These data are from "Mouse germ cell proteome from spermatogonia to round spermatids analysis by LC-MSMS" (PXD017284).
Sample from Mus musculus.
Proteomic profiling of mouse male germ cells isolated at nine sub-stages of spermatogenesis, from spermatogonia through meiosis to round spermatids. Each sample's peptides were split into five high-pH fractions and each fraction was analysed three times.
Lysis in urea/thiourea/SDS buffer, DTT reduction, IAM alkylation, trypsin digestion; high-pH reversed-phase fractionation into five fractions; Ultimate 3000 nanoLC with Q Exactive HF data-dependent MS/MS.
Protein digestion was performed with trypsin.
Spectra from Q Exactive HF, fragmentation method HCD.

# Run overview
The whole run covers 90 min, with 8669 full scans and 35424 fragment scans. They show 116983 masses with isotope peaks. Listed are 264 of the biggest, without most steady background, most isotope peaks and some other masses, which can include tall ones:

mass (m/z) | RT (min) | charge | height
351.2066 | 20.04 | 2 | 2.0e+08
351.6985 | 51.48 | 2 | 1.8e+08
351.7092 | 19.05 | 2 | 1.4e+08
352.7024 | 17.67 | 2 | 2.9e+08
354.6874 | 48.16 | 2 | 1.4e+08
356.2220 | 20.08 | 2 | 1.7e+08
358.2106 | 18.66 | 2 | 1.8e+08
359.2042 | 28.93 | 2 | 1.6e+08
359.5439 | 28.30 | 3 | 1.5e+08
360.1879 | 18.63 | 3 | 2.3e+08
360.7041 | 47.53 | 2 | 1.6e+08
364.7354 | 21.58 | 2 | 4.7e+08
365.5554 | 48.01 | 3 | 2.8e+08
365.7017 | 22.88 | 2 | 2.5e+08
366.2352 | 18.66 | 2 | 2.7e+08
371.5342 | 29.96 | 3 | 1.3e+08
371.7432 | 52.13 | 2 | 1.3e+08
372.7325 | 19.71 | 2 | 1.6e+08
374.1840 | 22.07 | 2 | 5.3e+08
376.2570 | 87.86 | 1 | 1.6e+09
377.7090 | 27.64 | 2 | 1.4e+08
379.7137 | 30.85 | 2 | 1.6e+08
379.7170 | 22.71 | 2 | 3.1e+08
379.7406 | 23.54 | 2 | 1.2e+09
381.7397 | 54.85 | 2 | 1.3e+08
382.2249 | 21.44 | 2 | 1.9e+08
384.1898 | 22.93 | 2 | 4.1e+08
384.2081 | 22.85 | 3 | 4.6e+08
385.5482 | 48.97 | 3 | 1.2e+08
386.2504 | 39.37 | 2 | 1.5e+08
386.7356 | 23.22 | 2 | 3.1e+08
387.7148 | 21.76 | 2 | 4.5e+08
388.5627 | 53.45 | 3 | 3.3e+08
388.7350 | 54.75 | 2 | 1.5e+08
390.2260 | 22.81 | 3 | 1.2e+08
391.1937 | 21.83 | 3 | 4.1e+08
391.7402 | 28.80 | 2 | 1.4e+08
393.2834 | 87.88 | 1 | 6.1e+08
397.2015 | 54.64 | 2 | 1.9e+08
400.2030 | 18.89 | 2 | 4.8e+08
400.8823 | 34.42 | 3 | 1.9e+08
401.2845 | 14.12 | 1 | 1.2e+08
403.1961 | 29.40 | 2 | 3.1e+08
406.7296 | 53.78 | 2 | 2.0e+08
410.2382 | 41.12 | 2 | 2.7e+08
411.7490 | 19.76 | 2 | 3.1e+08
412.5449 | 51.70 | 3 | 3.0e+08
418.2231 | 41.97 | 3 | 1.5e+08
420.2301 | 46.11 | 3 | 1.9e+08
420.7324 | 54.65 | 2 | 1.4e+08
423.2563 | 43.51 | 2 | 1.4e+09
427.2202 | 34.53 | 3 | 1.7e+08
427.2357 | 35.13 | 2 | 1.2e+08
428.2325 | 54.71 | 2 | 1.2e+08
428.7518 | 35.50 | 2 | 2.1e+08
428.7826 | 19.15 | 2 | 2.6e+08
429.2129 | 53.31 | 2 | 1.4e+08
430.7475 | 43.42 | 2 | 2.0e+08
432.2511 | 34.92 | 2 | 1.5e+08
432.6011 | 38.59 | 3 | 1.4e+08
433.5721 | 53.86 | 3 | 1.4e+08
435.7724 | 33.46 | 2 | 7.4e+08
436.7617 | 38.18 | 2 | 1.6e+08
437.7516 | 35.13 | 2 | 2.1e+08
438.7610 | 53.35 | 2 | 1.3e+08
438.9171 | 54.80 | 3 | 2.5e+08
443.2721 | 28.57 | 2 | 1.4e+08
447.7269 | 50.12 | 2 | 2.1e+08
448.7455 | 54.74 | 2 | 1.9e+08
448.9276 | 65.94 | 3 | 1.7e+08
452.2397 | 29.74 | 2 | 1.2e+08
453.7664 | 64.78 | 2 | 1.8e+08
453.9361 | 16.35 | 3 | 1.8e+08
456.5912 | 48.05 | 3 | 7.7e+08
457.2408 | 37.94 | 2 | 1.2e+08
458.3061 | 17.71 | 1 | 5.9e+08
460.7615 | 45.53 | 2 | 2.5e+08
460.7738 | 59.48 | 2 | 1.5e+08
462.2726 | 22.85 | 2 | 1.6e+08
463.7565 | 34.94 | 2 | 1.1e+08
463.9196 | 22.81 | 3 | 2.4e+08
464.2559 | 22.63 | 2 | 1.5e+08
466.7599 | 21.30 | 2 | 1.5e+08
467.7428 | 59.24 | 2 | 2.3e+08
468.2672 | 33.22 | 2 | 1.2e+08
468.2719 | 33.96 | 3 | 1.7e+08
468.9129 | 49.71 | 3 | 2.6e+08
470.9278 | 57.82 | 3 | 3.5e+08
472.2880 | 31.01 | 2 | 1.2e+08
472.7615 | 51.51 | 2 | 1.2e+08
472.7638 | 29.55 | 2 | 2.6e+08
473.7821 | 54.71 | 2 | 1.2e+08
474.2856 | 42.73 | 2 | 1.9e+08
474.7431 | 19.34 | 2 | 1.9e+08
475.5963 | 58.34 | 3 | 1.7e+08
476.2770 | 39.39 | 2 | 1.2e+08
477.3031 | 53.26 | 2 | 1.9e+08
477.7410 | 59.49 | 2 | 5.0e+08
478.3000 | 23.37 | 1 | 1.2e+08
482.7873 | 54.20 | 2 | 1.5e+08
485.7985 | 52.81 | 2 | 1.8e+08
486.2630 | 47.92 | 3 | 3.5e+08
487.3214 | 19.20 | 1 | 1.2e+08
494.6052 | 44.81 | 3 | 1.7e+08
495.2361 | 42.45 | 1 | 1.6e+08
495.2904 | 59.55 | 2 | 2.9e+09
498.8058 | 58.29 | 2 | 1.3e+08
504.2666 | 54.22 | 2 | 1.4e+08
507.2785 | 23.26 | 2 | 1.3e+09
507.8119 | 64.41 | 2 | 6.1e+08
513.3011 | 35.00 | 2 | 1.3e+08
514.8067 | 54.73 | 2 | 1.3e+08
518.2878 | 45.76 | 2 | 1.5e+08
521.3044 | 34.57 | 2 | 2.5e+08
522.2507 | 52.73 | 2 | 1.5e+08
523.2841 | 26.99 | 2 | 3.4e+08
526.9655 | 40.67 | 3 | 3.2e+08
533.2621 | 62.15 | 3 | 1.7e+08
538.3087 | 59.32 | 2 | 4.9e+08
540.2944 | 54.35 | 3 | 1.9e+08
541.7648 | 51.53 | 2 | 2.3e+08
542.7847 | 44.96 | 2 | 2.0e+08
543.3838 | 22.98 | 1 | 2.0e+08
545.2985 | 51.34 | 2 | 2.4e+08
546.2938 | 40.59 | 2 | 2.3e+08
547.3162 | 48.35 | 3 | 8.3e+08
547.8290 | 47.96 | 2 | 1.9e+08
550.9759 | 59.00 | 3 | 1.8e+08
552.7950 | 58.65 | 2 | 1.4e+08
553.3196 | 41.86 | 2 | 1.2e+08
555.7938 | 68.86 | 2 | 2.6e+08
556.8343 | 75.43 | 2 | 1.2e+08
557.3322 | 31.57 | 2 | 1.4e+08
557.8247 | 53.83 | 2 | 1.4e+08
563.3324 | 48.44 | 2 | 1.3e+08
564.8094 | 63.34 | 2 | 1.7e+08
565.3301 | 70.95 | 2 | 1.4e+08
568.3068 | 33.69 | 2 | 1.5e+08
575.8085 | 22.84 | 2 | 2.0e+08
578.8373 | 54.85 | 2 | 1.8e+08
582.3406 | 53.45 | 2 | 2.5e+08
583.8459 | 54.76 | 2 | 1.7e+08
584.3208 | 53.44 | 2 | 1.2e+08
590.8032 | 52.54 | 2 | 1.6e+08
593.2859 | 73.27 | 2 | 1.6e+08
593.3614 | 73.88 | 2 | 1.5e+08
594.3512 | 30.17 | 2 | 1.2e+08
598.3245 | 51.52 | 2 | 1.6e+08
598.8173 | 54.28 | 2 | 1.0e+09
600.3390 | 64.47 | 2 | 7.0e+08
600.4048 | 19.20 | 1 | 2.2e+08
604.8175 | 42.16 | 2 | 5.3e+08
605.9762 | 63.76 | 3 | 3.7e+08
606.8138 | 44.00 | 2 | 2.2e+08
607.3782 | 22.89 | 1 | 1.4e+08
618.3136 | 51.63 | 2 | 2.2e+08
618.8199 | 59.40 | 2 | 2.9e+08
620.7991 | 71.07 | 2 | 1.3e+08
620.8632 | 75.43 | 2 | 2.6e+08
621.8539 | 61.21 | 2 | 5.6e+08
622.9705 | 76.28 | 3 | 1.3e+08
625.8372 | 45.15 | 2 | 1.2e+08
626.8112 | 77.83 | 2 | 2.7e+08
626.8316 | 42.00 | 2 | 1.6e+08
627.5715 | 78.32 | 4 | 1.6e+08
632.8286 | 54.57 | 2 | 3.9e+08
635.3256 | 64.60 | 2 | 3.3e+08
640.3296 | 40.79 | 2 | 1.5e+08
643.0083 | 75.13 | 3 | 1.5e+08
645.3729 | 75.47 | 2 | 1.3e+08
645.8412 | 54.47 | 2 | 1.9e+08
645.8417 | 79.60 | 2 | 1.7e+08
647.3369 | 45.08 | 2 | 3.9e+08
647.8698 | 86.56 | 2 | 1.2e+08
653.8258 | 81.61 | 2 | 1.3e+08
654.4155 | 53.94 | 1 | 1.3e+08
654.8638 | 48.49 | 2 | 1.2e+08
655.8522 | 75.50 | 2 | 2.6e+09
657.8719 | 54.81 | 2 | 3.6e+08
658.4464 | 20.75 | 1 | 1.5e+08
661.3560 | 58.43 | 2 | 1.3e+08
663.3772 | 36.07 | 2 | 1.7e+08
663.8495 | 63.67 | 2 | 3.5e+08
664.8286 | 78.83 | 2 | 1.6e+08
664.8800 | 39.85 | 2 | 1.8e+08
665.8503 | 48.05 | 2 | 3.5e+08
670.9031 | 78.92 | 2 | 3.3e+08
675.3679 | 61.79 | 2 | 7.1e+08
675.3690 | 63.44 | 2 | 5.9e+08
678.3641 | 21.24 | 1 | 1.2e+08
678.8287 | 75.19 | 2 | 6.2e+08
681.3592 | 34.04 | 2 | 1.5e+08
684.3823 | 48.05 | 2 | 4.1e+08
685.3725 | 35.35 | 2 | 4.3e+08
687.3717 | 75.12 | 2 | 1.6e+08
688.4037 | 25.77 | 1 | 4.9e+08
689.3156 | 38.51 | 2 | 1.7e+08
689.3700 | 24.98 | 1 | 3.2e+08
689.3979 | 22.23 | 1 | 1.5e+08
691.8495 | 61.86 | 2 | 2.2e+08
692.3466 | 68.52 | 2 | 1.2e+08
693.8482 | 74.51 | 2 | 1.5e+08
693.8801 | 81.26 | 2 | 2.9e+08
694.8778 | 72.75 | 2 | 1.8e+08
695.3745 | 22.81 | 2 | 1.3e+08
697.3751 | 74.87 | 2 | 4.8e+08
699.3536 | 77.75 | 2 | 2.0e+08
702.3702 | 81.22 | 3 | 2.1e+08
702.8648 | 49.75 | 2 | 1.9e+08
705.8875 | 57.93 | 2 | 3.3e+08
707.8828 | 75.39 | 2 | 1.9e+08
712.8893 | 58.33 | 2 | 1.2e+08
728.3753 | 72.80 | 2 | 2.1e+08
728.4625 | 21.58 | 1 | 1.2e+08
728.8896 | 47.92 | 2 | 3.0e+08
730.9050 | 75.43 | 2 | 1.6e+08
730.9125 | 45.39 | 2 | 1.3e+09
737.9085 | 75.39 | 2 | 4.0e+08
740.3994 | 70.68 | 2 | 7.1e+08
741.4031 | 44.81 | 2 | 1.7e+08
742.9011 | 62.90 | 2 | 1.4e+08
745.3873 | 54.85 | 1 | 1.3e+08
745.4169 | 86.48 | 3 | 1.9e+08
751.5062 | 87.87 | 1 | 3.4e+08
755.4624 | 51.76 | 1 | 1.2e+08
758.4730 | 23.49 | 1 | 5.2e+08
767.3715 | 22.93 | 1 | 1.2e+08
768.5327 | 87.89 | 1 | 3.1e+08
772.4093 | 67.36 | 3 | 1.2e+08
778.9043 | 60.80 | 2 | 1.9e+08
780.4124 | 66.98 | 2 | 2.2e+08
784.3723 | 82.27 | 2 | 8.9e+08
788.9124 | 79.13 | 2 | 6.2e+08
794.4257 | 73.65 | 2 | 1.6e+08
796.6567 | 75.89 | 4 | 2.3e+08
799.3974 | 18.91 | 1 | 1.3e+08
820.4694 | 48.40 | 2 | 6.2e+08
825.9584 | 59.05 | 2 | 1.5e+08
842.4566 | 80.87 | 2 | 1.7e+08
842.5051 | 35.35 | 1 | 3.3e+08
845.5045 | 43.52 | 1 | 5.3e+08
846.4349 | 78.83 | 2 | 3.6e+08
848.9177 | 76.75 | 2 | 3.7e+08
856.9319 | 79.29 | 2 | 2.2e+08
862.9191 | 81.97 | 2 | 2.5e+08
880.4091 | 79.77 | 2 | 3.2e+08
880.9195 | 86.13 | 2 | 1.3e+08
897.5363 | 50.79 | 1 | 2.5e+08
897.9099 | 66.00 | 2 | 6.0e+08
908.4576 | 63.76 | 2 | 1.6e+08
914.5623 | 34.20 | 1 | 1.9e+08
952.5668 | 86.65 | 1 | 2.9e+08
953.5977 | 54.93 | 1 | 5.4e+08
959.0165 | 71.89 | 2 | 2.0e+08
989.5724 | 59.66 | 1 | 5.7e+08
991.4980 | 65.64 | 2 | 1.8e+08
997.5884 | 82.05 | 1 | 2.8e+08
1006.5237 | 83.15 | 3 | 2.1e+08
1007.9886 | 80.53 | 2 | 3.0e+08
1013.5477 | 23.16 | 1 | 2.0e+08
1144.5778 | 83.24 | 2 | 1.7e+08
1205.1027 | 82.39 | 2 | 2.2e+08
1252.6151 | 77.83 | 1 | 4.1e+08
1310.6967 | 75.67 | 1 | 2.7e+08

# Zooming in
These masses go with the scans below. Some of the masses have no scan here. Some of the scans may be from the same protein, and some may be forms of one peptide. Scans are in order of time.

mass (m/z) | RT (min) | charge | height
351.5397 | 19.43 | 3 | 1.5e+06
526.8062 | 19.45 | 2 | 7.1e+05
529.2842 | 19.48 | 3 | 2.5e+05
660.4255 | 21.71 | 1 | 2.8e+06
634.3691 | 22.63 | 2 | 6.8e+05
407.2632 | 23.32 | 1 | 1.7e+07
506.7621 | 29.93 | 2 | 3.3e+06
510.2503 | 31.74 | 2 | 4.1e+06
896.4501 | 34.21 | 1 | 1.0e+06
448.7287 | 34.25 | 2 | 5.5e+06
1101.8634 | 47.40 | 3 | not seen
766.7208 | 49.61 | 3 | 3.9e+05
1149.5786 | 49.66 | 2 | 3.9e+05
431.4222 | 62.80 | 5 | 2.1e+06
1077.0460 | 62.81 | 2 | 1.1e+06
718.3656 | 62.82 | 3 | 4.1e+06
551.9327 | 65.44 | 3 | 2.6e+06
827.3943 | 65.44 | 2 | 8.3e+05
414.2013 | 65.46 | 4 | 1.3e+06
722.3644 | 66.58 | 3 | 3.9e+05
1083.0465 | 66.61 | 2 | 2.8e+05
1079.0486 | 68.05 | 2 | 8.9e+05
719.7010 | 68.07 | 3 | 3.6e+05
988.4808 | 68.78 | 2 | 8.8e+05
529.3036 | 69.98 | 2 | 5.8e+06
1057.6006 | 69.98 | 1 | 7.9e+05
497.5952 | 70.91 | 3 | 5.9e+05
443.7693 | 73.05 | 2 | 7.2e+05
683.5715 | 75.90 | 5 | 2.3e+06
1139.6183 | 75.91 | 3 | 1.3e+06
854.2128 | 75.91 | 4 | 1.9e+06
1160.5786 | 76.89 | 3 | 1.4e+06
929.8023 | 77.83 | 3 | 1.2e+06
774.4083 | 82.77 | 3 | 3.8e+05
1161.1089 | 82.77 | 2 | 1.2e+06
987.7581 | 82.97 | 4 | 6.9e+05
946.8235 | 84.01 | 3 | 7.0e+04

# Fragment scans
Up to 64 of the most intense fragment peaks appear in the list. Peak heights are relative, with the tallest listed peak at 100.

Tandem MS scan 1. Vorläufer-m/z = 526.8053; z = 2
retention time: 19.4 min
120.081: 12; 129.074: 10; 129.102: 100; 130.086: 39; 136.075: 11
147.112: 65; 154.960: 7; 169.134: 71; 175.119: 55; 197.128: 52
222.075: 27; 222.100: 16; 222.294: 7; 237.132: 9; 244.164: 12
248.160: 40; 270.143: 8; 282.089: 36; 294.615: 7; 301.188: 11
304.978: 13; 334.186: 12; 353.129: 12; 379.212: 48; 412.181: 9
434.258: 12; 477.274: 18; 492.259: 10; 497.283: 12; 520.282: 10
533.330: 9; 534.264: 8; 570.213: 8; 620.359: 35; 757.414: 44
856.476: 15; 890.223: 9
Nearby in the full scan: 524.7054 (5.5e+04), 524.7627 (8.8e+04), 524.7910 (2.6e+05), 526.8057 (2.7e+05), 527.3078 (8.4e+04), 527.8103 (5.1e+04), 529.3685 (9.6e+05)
Proposed sequence: VPVHSVSVTK 99%
Protein: Neurobeachin-like protein 2 (Nbeal2, Q6ZQA0)
Matched peaks:
129.102	y1-H2O
169.134	a2
147.112	y1
197.128	b2
379.212	y7(2+)
757.414	y7
248.160	y2
130.086	y1-NH3
620.359	y6
477.274	y9(2+)
856.476	y8
334.186	internal-PVH
434.258	y4
520.282	b5
237.132	internal-VH
533.330	y5

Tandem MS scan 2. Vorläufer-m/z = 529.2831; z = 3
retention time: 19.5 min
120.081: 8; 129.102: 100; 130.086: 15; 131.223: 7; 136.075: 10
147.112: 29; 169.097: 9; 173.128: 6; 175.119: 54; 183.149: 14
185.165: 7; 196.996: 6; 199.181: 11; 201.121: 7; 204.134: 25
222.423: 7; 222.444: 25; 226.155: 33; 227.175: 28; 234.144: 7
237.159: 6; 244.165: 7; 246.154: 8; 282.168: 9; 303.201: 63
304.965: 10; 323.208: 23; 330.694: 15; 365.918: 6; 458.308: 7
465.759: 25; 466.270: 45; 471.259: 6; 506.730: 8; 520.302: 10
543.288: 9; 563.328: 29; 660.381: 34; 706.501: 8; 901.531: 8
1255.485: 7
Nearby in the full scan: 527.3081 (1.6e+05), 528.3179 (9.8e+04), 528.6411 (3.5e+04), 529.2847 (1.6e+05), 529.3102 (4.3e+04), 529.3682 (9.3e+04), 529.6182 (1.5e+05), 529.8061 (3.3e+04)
Proposed sequence: KGVGSGGPSQAPPPPPR 90%
Protein: AP-4 complex accessory subunit RUSC2 (Rusc2, Q80U22)
Matched peaks:
175.119	y1
660.381	y6
563.328	y5
330.694	y6(2+)
282.168	y5(2+)
169.097	b2-NH3
543.288	b7

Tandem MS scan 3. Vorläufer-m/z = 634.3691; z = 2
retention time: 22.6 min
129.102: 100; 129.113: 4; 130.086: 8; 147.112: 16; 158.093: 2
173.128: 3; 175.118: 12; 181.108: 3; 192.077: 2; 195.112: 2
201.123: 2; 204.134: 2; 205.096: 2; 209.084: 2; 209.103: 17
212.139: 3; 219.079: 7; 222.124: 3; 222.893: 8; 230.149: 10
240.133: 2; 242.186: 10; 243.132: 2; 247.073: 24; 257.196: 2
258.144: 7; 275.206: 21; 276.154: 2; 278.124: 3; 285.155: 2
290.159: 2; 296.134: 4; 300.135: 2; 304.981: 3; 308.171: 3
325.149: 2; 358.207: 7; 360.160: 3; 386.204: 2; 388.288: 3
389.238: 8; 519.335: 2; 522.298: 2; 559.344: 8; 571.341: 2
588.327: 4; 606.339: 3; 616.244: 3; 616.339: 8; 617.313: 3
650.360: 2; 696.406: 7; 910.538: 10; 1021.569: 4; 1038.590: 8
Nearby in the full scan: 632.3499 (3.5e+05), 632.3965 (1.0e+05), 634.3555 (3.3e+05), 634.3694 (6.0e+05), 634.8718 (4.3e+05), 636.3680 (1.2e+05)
Proposed sequence: TKQTIHGILEK 99%
Protein: Fructose-2,6-bisphosphatase TIGAR (Tigar, Q8BZA9)
Matched peaks:
129.102	y1-H2O
147.112	y1
230.149	b2
910.538	y8
130.086	y1-NH3
559.344	y5
1038.590	y9
389.238	y3
258.144	y2-H2O
696.406	y6
358.207	b3
1021.569	y9-NH3
212.139	b2-H2O
308.171	internal-IHG
276.154	y2

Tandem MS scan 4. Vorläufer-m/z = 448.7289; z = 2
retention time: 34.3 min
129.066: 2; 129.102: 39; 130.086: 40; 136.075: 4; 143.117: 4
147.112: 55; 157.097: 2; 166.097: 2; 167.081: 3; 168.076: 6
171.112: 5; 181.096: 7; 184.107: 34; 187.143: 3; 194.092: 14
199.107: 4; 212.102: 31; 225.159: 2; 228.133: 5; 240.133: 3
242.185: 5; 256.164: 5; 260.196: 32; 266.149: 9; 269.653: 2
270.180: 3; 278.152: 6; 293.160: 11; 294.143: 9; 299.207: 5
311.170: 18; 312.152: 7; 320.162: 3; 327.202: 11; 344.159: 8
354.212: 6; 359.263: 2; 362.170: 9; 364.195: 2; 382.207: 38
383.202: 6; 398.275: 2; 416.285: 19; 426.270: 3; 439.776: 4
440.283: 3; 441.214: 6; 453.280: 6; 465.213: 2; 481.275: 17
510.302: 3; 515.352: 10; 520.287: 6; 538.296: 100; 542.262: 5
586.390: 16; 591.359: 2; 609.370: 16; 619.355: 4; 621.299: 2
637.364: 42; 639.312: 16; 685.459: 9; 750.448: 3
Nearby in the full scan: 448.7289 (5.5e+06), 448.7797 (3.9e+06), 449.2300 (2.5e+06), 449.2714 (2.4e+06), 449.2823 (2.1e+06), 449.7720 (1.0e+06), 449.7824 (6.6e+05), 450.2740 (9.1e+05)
Proposed sequence: GSIPTYMK 99%
Protein: Serine/threonine-protein kinase 38-like (Stk38l, Q7TSE6)
Matched peaks:
147.112	y1
130.086	y1-NH3
129.102	y1-H2O
639.312	y5
441.214	y3
278.152	y2
542.262	y4
136.075	Y immonium
320.162	y5(2+)
240.133	b3-H2O
621.299	y5-H2O

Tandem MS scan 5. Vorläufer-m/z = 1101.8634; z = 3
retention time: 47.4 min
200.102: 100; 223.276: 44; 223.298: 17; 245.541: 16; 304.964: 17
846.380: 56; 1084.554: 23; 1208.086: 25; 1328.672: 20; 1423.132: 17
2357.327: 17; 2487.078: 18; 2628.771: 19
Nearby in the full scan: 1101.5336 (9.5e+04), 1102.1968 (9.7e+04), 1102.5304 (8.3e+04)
Proposed sequence: AQMQTSQLSSQTQTVASTRPPLDSAQPC[+57.0215]QR via the M+1 peak 60%
Protein: E1A-binding protein p400 (Ep400, Q8CHI8), if the peptide is right
Matched peaks:
200.102	b2
846.380	y7
1208.086	y22(2+)
1328.672	y24(2+)

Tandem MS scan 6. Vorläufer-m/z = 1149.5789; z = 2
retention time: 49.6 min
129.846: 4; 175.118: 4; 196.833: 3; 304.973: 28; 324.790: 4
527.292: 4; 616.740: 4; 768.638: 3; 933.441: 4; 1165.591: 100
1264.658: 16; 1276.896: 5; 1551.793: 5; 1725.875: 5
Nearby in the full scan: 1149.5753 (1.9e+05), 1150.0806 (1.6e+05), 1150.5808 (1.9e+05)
Proposed sequence: SLPTSSSSSSLVPVSGSGPGPSPAR 90%
Protein: E1A-binding protein p400 (Ep400, Q8CHI8)
Matched peaks:
1165.591	y13
1264.658	y14
1725.875	y19
1551.793	y17
175.118	y1
527.292	y5

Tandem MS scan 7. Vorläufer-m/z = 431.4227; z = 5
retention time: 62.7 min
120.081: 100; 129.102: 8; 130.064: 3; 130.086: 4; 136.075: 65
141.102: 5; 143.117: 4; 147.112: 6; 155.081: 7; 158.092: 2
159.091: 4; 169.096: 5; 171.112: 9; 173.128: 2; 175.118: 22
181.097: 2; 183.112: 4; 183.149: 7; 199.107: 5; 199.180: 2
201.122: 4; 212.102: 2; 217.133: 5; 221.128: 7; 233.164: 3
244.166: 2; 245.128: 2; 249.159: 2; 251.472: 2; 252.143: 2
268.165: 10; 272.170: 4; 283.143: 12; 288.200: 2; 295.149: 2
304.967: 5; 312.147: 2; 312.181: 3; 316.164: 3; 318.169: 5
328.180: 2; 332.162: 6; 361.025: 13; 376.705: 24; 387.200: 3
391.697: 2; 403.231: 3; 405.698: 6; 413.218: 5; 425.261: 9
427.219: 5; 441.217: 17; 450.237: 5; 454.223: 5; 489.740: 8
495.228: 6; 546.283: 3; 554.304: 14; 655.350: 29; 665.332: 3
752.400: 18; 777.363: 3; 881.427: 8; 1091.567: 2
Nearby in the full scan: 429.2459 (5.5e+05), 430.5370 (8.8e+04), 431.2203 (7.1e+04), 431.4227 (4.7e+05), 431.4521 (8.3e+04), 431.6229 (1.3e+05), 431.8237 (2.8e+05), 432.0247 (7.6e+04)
Proposed sequence: NKDHPAFAPLYFPTELHR 99%
Protein: Heme oxygenase 2 (Hmox2, O70252)
Matched peaks:
120.081	F immonium
136.075	Y immonium
655.350	y5
376.705	y6(2+)
175.118	y1
752.400	y6
441.217	b8(2+)
554.304	y4
171.112	internal-PT-CO
425.261	y3
881.427	b8
489.740	b9(2+)
405.698	b7(2+)
332.162	b6(2+)
495.228	b4
199.107	internal-PT
169.096	internal-PA
217.133	internal-FP-CO
141.102	internal-PA-CO
450.237	y7(2+)
546.283	b10(2+)
312.181	y2
316.164	internal-PAF
387.200	internal-PAFA
245.128	internal-FP
295.149	y2-NH3
181.097	internal-PT-H2O
158.092	y1-NH3
328.180	y5(2+)
1091.567	b10
251.472	y6(3+)

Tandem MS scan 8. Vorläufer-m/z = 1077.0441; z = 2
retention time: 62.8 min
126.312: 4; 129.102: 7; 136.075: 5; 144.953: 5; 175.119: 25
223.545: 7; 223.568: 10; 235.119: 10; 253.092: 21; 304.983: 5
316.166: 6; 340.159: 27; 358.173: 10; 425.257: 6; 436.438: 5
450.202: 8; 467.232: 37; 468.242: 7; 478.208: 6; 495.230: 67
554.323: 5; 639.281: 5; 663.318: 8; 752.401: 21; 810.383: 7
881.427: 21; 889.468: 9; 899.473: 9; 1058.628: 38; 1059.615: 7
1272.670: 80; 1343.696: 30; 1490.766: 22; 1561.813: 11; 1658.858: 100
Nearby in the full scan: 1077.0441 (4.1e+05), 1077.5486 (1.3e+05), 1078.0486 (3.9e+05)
Same neutral mass as scan 7, in a different charge state and at about the same time. The peaks in common include scan 7's b4, b8, y1, y3 and y6.
Proposed sequence: NKDHPAFAPLYFPTELHR 99%
Protein: Heme oxygenase 2 (Hmox2, O70252)
Matched peaks:
1658.858	y14
1272.670	y10
495.230	b4
467.232	a4
1343.696	y11
340.159	b3-H2O
175.119	y1
1490.766	y12
881.427	b8
752.401	y6
253.092	internal-DH
1561.813	y13
358.173	b3
235.119	internal-HP
899.473	y7
889.468	y15-H2O(2+)
663.318	b6
810.383	b7
478.208	b4-NH3
425.257	y3
316.166	internal-PAF
136.075	Y immonium

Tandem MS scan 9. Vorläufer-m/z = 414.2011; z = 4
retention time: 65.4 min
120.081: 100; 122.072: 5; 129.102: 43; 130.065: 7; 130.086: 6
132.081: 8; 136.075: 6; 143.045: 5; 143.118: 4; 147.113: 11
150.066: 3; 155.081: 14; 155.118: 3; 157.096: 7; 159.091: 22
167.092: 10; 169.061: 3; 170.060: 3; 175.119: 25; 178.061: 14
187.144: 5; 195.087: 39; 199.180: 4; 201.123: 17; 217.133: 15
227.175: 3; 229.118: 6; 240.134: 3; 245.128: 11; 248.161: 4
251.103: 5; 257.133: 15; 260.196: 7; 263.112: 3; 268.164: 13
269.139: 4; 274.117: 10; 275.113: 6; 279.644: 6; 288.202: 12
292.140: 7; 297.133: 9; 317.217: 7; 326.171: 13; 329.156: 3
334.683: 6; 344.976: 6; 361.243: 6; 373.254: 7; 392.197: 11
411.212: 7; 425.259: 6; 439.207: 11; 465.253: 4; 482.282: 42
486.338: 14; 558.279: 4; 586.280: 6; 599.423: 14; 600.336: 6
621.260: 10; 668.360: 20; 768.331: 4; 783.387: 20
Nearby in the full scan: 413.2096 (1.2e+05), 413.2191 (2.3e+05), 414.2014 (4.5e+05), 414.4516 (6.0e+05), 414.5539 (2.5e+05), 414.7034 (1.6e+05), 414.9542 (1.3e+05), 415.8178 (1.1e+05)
Proposed sequence: GHPFFEGVDWGHIR 99%
Protein: Serine/threonine-protein kinase 38-like (Stk38l, Q7TSE6)
Matched peaks:
120.081	F immonium
129.102	internal-GV-CO
482.282	y4
195.087	b2
175.119	y1
159.091	W immonium
668.360	y5
783.387	y6
217.133	internal-PF-CO
326.171	y5-NH3(2+)
288.202	y2
439.207	b4
245.128	internal-PF
392.197	y6(2+)
167.092	a2
292.140	b3
411.212	a4
157.096	internal-GV
586.280	b5
334.683	y5(2+)
425.259	y3
558.279	a5
465.253	y4-NH3

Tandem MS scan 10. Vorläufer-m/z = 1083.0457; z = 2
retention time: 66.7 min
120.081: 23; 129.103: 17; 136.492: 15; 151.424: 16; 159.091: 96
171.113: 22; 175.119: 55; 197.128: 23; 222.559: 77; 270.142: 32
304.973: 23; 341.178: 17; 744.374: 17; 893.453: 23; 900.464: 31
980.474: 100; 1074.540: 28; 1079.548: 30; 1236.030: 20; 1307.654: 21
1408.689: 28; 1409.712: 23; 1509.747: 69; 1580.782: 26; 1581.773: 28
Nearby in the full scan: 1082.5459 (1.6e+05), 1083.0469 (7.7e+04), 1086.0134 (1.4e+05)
Proposed sequence: AVGSPATATTDLVSMTTTQGVR via the M+1 peak 90%
Protein: E1A-binding protein p400 (Ep400, Q8CHI8)
Matched peaks:
980.474	y9
1509.747	y14
175.119	y1
270.142	internal-PAT
1079.548	y10
1581.773	y15 iso1
1408.689	y13
1580.782	y15
893.453	y8
171.113	b2
1307.654	y12
341.178	internal-VGSP

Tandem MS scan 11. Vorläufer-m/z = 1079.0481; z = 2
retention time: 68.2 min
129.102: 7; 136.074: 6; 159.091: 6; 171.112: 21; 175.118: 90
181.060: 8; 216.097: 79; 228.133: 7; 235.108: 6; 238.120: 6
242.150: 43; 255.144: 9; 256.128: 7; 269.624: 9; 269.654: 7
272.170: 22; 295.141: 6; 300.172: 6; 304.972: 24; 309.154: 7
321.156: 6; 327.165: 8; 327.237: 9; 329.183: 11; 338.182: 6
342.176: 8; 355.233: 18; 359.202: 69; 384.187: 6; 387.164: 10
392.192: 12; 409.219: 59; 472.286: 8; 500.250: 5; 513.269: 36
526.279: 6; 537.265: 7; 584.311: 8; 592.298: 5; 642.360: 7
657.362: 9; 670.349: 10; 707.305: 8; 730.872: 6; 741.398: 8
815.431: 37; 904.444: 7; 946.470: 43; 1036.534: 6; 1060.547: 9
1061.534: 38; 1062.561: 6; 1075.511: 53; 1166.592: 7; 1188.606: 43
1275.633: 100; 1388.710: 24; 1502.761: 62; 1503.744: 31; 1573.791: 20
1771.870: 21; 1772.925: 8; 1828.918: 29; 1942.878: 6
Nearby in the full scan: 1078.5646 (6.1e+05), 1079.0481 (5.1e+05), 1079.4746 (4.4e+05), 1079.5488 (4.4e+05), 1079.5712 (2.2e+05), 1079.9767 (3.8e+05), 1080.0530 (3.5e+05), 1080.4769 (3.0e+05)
Proposed sequence: SQLGPTANLSLEMGTGQLPSR 98%
Protein: Aryl hydrocarbon receptor nuclear translocator (Arnt, P53762)
Matched peaks:
1275.633	y12
175.118	y1
216.097	b2
359.202	y3
1502.761	y14
1075.511	y10
946.470	y9
242.150	internal-QL
1188.606	y11
815.431	y8
1828.918	y18
1388.710	y13
1771.870	y17
171.112	internal-LG
1573.791	y15
329.183	b3
657.362	y6
472.286	y4
741.398	y7-NH3
584.311	b6
327.165	internal-GPTA
342.176	y3-NH3
228.133	internal-NL
256.128	internal-GPT
384.187	internal-PTAN
238.120	internal-GPT-H2O

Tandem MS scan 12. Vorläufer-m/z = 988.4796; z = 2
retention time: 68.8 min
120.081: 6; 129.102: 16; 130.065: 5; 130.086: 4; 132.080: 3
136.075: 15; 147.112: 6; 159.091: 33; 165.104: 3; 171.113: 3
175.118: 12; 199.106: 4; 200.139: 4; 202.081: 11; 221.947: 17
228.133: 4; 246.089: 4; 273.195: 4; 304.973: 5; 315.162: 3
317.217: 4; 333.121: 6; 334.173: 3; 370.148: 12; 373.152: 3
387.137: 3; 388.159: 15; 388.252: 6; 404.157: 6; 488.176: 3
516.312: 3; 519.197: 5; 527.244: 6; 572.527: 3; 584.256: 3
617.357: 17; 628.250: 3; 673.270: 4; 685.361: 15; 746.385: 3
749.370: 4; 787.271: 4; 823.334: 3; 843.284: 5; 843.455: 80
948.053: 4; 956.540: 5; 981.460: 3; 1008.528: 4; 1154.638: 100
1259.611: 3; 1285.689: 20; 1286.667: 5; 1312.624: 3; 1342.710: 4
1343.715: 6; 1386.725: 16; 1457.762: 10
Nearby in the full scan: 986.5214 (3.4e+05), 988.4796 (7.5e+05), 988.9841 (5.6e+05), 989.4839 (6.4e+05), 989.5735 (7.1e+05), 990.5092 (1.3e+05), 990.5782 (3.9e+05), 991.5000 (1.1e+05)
Proposed sequence: WSNMATMPTLPETQAGIK 99%
Protein: RalA-binding protein 1 (Ralbp1, Q62172)
Matched peaks:
1154.638	y11
843.455	y8
159.091	W immonium
1285.689	y12
617.357	y6
1386.725	y13
129.102	y1-H2O
388.159	b3
370.148	b3-H2O
202.081	internal-SN
1457.762	y14
333.121	internal-SNM
404.157	internal-SNMA
147.112	y1
527.244	internal-PETQA
388.252	y4
956.540	y9
519.197	b4
673.270	b6-H2O
246.089	internal-NM
130.086	y1-NH3
317.217	y3
199.106	internal-PT
516.312	y5
171.113	internal-GI

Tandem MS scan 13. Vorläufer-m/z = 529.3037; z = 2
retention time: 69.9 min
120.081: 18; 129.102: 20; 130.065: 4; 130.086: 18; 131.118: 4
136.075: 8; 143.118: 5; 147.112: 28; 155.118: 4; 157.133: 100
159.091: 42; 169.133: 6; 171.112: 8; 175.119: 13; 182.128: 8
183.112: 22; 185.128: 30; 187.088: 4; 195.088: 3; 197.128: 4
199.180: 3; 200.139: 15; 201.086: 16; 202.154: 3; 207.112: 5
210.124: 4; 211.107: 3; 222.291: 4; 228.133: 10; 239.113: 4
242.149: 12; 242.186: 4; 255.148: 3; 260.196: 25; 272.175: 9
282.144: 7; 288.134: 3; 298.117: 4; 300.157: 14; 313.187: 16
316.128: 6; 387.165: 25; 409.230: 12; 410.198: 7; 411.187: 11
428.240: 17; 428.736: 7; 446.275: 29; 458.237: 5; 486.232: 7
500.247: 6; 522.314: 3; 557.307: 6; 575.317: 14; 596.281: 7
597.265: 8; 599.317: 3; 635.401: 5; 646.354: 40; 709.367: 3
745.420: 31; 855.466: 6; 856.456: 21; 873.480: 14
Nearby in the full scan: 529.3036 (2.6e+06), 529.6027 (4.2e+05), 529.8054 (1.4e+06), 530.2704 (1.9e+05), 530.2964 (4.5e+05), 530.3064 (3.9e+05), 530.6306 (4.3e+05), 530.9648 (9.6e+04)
Proposed sequence: ALQVAEWLK 99%
Protein: HAUS augmin-like complex subunit 1 (Haus1, Q8BHX1)
Matched peaks:
157.133	a2
159.091	W immonium
646.354	y5
745.420	y6
185.128	b2
446.275	y3
147.112	y1
387.165	internal-AEW
260.196	y2
856.456	y7-NH3
129.102	y1-H2O
130.086	y1-NH3
428.240	y7-H2O(2+)
313.187	b3
201.086	internal-AE
200.139	internal-QV-CO
873.480	y7
300.157	internal-VAE
575.317	y4
242.149	internal-LQ
228.133	internal-QV
171.112	internal-VA
486.232	internal-VAEW
282.144	internal-VAE-H2O
316.128	internal-EW
500.247	internal-AEWL
855.466	y7-H2O
557.307	y4-H2O
143.118	internal-VA-CO
298.117	internal-EW-H2O
242.186	y2-H2O
288.134	internal-EW-CO

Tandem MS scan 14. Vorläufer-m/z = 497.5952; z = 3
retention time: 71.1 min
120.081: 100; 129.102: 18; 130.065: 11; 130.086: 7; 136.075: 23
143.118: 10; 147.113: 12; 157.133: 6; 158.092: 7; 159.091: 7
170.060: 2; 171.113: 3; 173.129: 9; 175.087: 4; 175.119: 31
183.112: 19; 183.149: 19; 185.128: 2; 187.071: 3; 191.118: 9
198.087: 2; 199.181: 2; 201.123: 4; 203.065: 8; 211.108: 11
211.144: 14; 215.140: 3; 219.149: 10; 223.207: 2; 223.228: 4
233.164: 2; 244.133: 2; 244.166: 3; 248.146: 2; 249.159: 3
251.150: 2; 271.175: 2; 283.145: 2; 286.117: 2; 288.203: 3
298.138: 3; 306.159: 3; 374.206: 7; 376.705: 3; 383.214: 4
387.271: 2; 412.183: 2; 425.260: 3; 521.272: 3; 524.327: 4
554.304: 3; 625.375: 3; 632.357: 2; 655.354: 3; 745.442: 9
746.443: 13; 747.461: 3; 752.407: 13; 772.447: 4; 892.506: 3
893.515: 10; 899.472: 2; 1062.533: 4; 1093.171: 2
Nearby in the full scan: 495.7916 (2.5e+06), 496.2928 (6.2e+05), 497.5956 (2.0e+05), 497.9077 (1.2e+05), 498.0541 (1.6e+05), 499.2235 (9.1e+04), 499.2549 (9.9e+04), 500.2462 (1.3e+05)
Against scan 8, this peptide measures about 662.31 Da lighter. Recurring here: scan 8's y1, y3, y6 and y7.
Proposed sequence: FAPLYFPTELHR 95%
Protein: Heme oxygenase 2 (Hmox2, O70252)
Matched peaks:
120.081	F immonium
175.119	y1
136.075	Y immonium
183.149	internal-PL-CO
211.144	internal-PL
752.407	y6
191.118	a2
374.206	internal-PLY
158.092	y1-NH3
1062.533	y8
655.354	y5
554.304	y4
425.260	y3
521.272	internal-PLYF
376.705	y6(2+)
251.150	internal-LH
899.472	y7

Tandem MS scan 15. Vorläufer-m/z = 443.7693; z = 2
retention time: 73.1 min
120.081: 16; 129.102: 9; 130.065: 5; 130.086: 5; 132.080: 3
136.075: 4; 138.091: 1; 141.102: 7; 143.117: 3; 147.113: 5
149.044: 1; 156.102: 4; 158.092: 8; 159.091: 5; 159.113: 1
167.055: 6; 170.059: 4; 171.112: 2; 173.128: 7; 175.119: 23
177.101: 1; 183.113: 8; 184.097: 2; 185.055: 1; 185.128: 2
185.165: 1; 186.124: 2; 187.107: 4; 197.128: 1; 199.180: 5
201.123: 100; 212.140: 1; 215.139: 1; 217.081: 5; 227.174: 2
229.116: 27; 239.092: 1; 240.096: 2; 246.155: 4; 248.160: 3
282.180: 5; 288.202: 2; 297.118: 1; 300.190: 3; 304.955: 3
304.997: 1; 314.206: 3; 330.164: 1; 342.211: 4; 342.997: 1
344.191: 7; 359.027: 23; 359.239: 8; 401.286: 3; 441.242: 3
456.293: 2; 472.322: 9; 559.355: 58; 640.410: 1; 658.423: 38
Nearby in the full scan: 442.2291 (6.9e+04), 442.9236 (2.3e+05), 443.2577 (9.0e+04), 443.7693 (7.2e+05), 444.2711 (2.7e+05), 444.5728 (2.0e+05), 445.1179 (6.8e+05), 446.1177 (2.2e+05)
Proposed sequence: DLVSLLAR 99%
Protein: Alpha-L-iduronidase (Idua, P48441)
Matched peaks:
201.123	a2
559.355	y5
658.423	y6
229.116	b2
175.119	y1
472.322	y4
359.239	y3
158.092	y1-NH3
199.180	internal-LL-CO
246.155	y2
187.107	internal-VS
342.211	y3-NH3
300.190	a3
314.206	internal-SLL
185.128	internal-LA
227.174	internal-LL
159.113	internal-VS-CO
640.410	y6-H2O

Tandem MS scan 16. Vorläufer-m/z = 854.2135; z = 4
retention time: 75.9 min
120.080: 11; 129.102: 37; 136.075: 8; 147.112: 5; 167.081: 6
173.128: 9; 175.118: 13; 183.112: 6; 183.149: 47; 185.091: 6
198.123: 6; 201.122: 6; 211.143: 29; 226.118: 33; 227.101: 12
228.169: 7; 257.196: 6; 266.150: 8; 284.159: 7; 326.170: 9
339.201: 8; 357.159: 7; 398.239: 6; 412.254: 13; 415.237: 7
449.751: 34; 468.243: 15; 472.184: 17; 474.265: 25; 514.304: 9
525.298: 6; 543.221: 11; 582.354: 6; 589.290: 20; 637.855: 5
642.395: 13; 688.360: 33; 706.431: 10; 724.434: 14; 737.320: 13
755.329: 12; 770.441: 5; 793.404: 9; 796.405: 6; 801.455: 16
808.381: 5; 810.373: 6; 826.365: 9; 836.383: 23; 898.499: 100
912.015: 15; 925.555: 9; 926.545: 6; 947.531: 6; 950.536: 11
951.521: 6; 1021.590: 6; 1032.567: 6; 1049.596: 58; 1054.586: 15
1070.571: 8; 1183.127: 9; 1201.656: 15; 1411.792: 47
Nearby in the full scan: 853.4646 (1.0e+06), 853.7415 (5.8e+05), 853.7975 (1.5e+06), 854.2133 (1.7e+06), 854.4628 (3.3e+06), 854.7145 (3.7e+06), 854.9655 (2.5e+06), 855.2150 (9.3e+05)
Proposed sequence: KKPIQEPEVPQMDAPSVKPIFGVPLVDAVER 99%
Protein: RalA-binding protein 1 (Ralbp1, Q62172)
Matched peaks:
898.499	y8
1049.596	b9
183.149	internal-PI-CO
1411.792	y13
129.102	b2(2+)
449.751	y8(2+)
226.118	internal-PQ
688.360	y6
211.143	internal-PI
474.265	y4
589.290	y5
472.184	internal-PQMD
468.243	internal-PIQE
912.015	y17(2+)
1201.656	y11
1054.586	y10
724.434	b6
175.118	y1
412.254	internal-PSVK
227.101	internal-EP
120.080	F immonium
543.221	internal-PQMDA
950.536	b8
706.431	b6-H2O
1183.127	y22(2+)
514.304	internal-PIFGV
326.170	internal-PEV
1070.571	y20(2+)
339.201	internal-PIQ
266.150	internal-PSV-H2O
284.159	internal-PSV
357.159	internal-PQM
228.169	internal-VK
257.196	b2
185.091	internal-PS
1032.567	b9-NH3
947.531	y18(2+)
796.405	b14(2+)
167.081	internal-PS-H2O
525.298	b9(2+)
198.123	internal-PQ-CO
637.855	b11(2+)
770.441	y14(2+)

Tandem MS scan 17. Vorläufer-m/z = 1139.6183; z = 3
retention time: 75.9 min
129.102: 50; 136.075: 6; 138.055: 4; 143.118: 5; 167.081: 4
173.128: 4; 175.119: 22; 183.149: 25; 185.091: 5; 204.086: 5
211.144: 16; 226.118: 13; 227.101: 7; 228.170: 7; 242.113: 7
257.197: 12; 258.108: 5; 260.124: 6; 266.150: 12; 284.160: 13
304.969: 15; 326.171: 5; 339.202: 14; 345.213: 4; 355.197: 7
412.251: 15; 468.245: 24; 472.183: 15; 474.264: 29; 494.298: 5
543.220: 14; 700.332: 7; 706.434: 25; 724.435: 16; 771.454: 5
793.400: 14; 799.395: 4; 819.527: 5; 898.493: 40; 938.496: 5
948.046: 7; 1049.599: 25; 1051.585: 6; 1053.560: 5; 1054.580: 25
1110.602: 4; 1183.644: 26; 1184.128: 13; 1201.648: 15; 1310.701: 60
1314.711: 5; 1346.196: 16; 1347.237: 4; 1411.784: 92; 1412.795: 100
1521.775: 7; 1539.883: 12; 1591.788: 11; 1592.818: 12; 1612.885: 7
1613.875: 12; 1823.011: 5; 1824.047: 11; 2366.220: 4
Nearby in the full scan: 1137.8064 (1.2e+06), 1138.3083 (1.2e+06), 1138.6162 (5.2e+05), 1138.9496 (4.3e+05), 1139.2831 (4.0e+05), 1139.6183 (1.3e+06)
Proposed sequence: KKPIQEPEVPQMDAPSVKPIFGVPLVDAVER via the M+3 peak 75%; else KKPIQEPEVPQ[+0.9840]MDAPSVKPIFGVPLVDAVER via the M+2 peak 15%
A deamidated peptide is hard to tell from a heavier isotope of the unmodified one.
Protein: RalA-binding protein 1 (Ralbp1, Q62172)
Matched peaks for the leading candidate:
1412.795	y13 iso1
1411.784	y13
129.102	b2(2+)
898.493	y8
474.264	y4
1183.644	y11-H2O
183.149	internal-PI-CO
706.434	b6-H2O
1054.580	y10
1049.599	b9
468.245	internal-PIQE
175.119	y1
724.435	b6
211.144	internal-PI
472.183	internal-PQMD
412.251	internal-PSVK
1201.648	y11
543.220	internal-PQMDA
339.202	internal-PIQ
226.118	internal-PQ
284.160	internal-PSV
1539.883	y14
266.150	internal-PSV-H2O
257.197	b2
1591.788	b14
1521.775	y28-H2O(2+)
227.101	internal-EP
228.170	internal-VK
355.197	internal-APSV
258.108	internal-QE
326.171	internal-PEV
185.091	internal-PS
1314.711	y12
1823.011	y17
167.081	internal-PS-H2O

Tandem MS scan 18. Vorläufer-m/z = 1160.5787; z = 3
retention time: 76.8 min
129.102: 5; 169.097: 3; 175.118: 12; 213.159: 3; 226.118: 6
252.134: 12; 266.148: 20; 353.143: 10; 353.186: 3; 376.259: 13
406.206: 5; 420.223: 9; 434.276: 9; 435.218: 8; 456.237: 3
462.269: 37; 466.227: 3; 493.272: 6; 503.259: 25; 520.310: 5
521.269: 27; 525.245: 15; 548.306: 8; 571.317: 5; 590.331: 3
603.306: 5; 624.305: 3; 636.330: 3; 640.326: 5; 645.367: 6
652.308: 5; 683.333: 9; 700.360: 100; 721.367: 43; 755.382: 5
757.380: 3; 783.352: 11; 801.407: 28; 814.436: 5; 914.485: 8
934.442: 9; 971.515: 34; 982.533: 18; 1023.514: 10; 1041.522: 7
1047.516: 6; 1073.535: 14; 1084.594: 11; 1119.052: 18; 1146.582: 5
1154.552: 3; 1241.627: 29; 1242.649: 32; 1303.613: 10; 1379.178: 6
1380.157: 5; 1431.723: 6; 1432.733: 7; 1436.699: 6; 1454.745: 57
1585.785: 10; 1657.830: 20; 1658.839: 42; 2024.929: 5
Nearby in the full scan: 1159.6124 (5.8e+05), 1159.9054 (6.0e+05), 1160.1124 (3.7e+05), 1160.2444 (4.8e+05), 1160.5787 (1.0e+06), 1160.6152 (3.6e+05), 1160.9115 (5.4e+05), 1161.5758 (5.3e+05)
Proposed sequence: no reliable match

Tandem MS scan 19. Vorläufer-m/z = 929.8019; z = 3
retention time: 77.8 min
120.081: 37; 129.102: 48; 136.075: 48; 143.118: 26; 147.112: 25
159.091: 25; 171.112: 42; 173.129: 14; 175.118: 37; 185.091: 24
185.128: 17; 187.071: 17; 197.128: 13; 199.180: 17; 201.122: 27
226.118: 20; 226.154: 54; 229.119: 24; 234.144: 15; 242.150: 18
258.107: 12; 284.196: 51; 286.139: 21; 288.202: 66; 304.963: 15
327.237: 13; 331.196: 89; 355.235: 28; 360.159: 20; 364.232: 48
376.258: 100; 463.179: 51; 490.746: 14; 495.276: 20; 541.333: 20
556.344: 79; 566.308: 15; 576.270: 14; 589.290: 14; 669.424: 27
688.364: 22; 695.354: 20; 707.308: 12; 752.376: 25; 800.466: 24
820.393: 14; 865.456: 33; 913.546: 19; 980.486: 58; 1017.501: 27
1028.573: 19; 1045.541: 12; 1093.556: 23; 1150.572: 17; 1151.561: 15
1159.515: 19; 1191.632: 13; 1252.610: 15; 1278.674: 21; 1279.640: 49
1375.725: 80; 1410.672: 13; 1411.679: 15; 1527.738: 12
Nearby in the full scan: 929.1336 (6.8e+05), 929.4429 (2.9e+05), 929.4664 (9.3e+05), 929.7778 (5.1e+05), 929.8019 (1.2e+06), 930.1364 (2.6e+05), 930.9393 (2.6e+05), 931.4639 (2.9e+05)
Proposed sequence: ILHMAEGIDIGEMPSYDLMLPKPSK via the M+2 peak 99%
Protein: NF-kappa-B-repressing factor (Nkrf, Q8BY02)
Matched peaks:
331.196	y3
1375.725	y12
556.344	y5
980.486	b9
226.154	internal-PK
463.179	internal-PSYD
1279.640	b12
136.075	Y immonium
364.232	b3
129.102	y1-H2O
171.112	internal-GI
865.456	b8
669.424	y6
1017.501	y18(2+)
201.122	internal-ID-CO
143.118	internal-GI-CO
752.376	b7
147.112	y1
185.091	internal-PS
229.119	internal-ID
800.466	y7
1093.556	b10
688.364	y12(2+)
1278.674	y11
286.139	internal-GID
495.276	b4
695.354	b6
360.159	internal-DLM
913.546	y8
1028.573	y9
187.071	internal-EG
199.180	a2
1150.572	b11
234.144	y2
566.308	b5
1411.679	b13 iso1
490.746	b9(2+)
1410.672	b13
1191.632	y10
258.107	internal-AEG
707.308	internal-PSYDLM

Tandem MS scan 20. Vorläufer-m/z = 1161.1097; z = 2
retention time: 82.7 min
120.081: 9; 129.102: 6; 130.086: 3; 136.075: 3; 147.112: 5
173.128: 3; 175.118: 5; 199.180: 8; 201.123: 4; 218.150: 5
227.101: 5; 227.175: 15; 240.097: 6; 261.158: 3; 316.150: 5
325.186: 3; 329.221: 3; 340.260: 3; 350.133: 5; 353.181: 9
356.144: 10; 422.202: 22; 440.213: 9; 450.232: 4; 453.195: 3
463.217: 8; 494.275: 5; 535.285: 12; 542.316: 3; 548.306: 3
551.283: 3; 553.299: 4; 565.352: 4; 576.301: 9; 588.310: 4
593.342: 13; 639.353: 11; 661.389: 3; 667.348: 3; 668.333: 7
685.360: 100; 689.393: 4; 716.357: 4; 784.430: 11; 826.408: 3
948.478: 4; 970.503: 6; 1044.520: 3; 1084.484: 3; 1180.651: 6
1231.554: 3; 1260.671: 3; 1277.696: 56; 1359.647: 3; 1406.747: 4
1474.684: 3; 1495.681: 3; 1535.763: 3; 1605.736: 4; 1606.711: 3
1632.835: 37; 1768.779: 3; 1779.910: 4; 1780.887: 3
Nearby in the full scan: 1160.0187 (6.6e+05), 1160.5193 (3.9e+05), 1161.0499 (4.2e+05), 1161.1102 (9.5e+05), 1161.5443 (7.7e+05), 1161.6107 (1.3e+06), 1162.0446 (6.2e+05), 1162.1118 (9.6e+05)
Proposed sequence: LLLSDFPEEPPLWVPPSGTAR 99%
Protein: Uncharacterized protein C9orf40 homolog (Q8VCE4)
Matched peaks:
685.360	y7
1277.696	y12
1632.835	y15
227.175	b2
593.342	internal-PPLWV
784.430	y8
639.353	y12(2+)
356.144	internal-PEE
440.213	internal-PPSGT
120.081	F immonium
199.180	a2
463.217	internal-LSDF
668.333	y7-NH3
1180.651	y11
970.503	y9
227.101	internal-PE
494.275	internal-PPLW
175.118	y1
316.150	internal-LSD
350.133	internal-SDF
201.123	internal-LS
1406.747	y13
588.310	y6
1779.910	y16
689.393	b6
340.260	b3
542.316	b5
173.128	internal-LS-CO
1044.520	b9
667.348	y7-H2O
453.195	internal-PEEP
1260.671	y12-NH3
1535.763	y14
661.389	a6

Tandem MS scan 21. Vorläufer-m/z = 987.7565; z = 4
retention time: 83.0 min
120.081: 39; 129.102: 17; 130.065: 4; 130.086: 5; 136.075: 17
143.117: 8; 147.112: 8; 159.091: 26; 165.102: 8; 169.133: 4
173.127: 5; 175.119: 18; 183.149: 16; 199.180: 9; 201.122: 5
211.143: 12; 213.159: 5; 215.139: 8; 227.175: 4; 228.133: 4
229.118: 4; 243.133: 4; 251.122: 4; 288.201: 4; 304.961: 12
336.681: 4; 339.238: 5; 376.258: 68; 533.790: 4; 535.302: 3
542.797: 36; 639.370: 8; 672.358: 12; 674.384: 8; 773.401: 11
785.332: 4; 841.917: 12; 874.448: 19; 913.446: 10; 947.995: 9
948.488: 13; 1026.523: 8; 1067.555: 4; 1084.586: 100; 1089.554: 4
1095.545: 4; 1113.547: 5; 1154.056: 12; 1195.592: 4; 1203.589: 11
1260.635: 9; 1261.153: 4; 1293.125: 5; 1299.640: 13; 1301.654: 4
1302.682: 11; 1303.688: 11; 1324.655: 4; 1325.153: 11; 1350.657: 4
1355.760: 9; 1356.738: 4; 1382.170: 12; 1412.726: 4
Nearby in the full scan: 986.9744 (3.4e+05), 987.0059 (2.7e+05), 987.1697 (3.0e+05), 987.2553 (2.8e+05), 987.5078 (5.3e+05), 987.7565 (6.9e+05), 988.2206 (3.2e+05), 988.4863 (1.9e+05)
Proposed sequence: KPIGWDTDISWLTGEELHVEVLENVPLTTHNFVR via the M+3 peak 75%; else KPIGWDTDISWLTGEELHVEVLEN[+0.9840]VPLTTHNFVR via the M+2 peak 15%
A deamidated peptide is hard to tell from a heavier isotope of the unmodified one.
Protein: Serine/threonine-protein kinase B-raf (Braf, P28028)
Matched peaks for the leading candidate:
1084.586	y9
120.081	F immonium
542.797	y9(2+)
159.091	W immonium
874.448	y7
175.119	y1
183.149	internal-PI-CO
1299.640	b11
841.917	b15-NH3(2+)
1154.056	b20(2+)
211.143	internal-PI
672.358	y5
773.401	y6
1203.589	b21(2+)
1325.153	b23(2+) iso1
913.446	b8
215.139	internal-LT
1026.523	b9
1113.547	b10
213.159	internal-VL
201.122	internal-IS
339.238	b3
173.127	internal-IS-CO
533.790	y9-H2O(2+)
1095.545	b10-H2O
1412.726	b12
1067.555	y9-NH3
1324.655	b23(2+)
243.133	internal-EL
336.681	y5(2+)
1089.554	b19(2+)
229.118	internal-DI
535.302	y4

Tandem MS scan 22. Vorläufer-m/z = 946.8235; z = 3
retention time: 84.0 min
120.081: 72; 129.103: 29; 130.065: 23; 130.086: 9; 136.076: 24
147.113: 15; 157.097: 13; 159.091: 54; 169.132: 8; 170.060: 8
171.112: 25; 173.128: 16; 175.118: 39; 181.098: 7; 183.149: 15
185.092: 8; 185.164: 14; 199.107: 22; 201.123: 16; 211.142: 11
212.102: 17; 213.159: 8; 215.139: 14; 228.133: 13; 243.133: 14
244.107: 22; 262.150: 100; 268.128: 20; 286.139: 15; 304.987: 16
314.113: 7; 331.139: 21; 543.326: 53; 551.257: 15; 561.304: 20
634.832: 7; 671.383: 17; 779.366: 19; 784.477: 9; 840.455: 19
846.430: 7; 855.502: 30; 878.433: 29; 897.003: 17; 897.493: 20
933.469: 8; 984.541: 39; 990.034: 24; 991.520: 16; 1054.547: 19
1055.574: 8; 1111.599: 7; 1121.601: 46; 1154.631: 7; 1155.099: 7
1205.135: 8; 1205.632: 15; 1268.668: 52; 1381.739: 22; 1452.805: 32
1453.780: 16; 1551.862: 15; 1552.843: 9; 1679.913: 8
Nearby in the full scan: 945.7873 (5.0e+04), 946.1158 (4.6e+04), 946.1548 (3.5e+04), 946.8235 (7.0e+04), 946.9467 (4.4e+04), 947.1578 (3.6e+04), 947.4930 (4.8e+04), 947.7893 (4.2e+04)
Proposed sequence: WGSPTSLEGELGAVAIFHEALQPSALR via the M+2 peak 99%
Protein: Neurobeachin-like protein 2 (Nbeal2, Q6ZQA0)
Matched peaks:
120.081	F immonium
159.091	W immonium
543.326	y5
1268.668	y11
1121.601	y10
984.541	y9
175.118	y1
1452.805	y13
855.502	y8
171.112	internal-LG
990.034	y19(2+)
199.107	internal-PT
244.107	b2
1381.739	y12
331.139	b3
561.304	y10(2+)
268.128	internal-SPT-H2O
840.455	y16(2+)
1054.547	y20(2+)
671.383	y6
897.003	y17(2+)
173.128	internal-SL-CO
201.123	internal-SL
1551.862	y14
286.139	internal-SPT
1205.632	y23(2+) iso1
243.133	internal-LE
215.139	internal-LE-CO
157.097	internal-SP-CO
228.133	internal-GAV
185.092	internal-SP
1679.913	y16
1205.135	y23(2+)
181.098	internal-PT-H2O
634.832	y11(2+)

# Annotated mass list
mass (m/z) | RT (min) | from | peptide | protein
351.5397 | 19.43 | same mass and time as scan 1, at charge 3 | VPVHSVSVTK | Nbeal2
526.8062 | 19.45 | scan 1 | VPVHSVSVTK | Nbeal2
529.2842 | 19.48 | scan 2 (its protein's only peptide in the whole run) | KGVGSGGPSQAPPPPPR | Rusc2 (rests on one peptide)
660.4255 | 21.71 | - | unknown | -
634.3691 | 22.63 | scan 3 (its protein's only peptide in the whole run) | TKQTIHGILEK | Tigar (rests on one peptide)
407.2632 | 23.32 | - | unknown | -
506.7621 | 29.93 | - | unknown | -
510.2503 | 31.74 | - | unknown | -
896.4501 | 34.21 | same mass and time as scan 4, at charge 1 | GSIPTYMK | Stk38l
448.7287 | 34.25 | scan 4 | GSIPTYMK | Stk38l
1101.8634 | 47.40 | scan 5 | AQMQTSQLSSQTQTVASTRPPLDSAQPC[+57.0215]QR via the M+1 peak (uncertain) | Ep400, if the peptide is right
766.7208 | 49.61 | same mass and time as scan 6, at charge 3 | SLPTSSSSSSLVPVSGSGPGPSPAR | Ep400
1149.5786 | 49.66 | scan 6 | SLPTSSSSSSLVPVSGSGPGPSPAR | Ep400
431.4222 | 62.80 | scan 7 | NKDHPAFAPLYFPTELHR | Hmox2
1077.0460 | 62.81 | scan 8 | NKDHPAFAPLYFPTELHR | Hmox2
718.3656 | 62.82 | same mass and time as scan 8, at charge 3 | NKDHPAFAPLYFPTELHR | Hmox2
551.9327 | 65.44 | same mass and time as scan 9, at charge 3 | GHPFFEGVDWGHIR | Stk38l
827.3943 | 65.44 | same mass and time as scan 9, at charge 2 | GHPFFEGVDWGHIR | Stk38l
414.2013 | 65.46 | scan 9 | GHPFFEGVDWGHIR | Stk38l
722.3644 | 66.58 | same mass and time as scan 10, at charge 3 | AVGSPATATTDLVSMTTTQGVR via the M+1 peak | Ep400
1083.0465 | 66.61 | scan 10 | AVGSPATATTDLVSMTTTQGVR via the M+1 peak | Ep400
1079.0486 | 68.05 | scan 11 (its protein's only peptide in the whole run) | SQLGPTANLSLEMGTGQLPSR | Arnt (rests on one peptide)
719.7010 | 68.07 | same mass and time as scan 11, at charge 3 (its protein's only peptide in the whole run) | SQLGPTANLSLEMGTGQLPSR | Arnt (rests on one peptide)
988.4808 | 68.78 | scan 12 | WSNMATMPTLPETQAGIK | Ralbp1
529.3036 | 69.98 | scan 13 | ALQVAEWLK | Haus1
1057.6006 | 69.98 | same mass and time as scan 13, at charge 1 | ALQVAEWLK | Haus1
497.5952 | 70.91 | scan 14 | FAPLYFPTELHR | Hmox2
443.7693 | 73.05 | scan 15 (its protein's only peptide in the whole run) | DLVSLLAR | Idua (rests on one peptide)
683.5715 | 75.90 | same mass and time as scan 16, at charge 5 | KKPIQEPEVPQMDAPSVKPIFGVPLVDAVER | Ralbp1
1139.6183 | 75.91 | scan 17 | KKPIQEPEVPQMDAPSVKPIFGVPLVDAVER via the M+3 peak (uncertain) | Ralbp1
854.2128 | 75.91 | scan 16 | KKPIQEPEVPQMDAPSVKPIFGVPLVDAVER | Ralbp1
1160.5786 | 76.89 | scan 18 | unknown | -
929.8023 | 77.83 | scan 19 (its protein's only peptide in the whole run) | ILHMAEGIDIGEMPSYDLMLPKPSK via the M+2 peak | Nkrf (rests on one peptide)
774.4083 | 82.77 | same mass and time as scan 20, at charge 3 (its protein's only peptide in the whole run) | LLLSDFPEEPPLWVPPSGTAR | Uncharacterized protein C9orf40 homolog (Q8VCE4) (rests on one peptide)
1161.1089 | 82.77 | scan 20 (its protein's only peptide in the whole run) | LLLSDFPEEPPLWVPPSGTAR | Uncharacterized protein C9orf40 homolog (Q8VCE4) (rests on one peptide)
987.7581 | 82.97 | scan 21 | KPIGWDTDISWLTGEELHVEVLENVPLTTHNFVR via the M+3 peak (uncertain) | Braf
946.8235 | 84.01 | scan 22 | WGSPTSLEGELGAVAIFHEALQPSALR via the M+2 peak | Nbeal2

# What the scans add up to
- Scans 1 and 22: 2 peptides of Neurobeachin-like protein 2 (Nbeal2, Q6ZQA0). These scans cover residues 792-818 and 2676-2685 of its 2742 residues.
- Scans 4 and 9: 2 peptides of Serine/threonine-protein kinase 38-like (Stk38l, Q7TSE6). These scans cover residues 379-392 and 453-460 of its 464 residues.
- Scans 6 and 10: 2 peptides of E1A-binding protein p400 (Ep400, Q8CHI8). These scans cover residues 695-719 and 2611-2632 of its 3072 residues. Scan 5 may belong here too.
- Scans 7, 8 and 14: 2 peptides of Heme oxygenase 2 (Hmox2, O70252). These scans cover residues 87-104 of its 315 residues.
- Scans 12, 16 and 17: 2 peptides of RalA-binding protein 1 (Ralbp1, Q62172). These scans cover residues 170-200 and 382-399 of its 648 residues.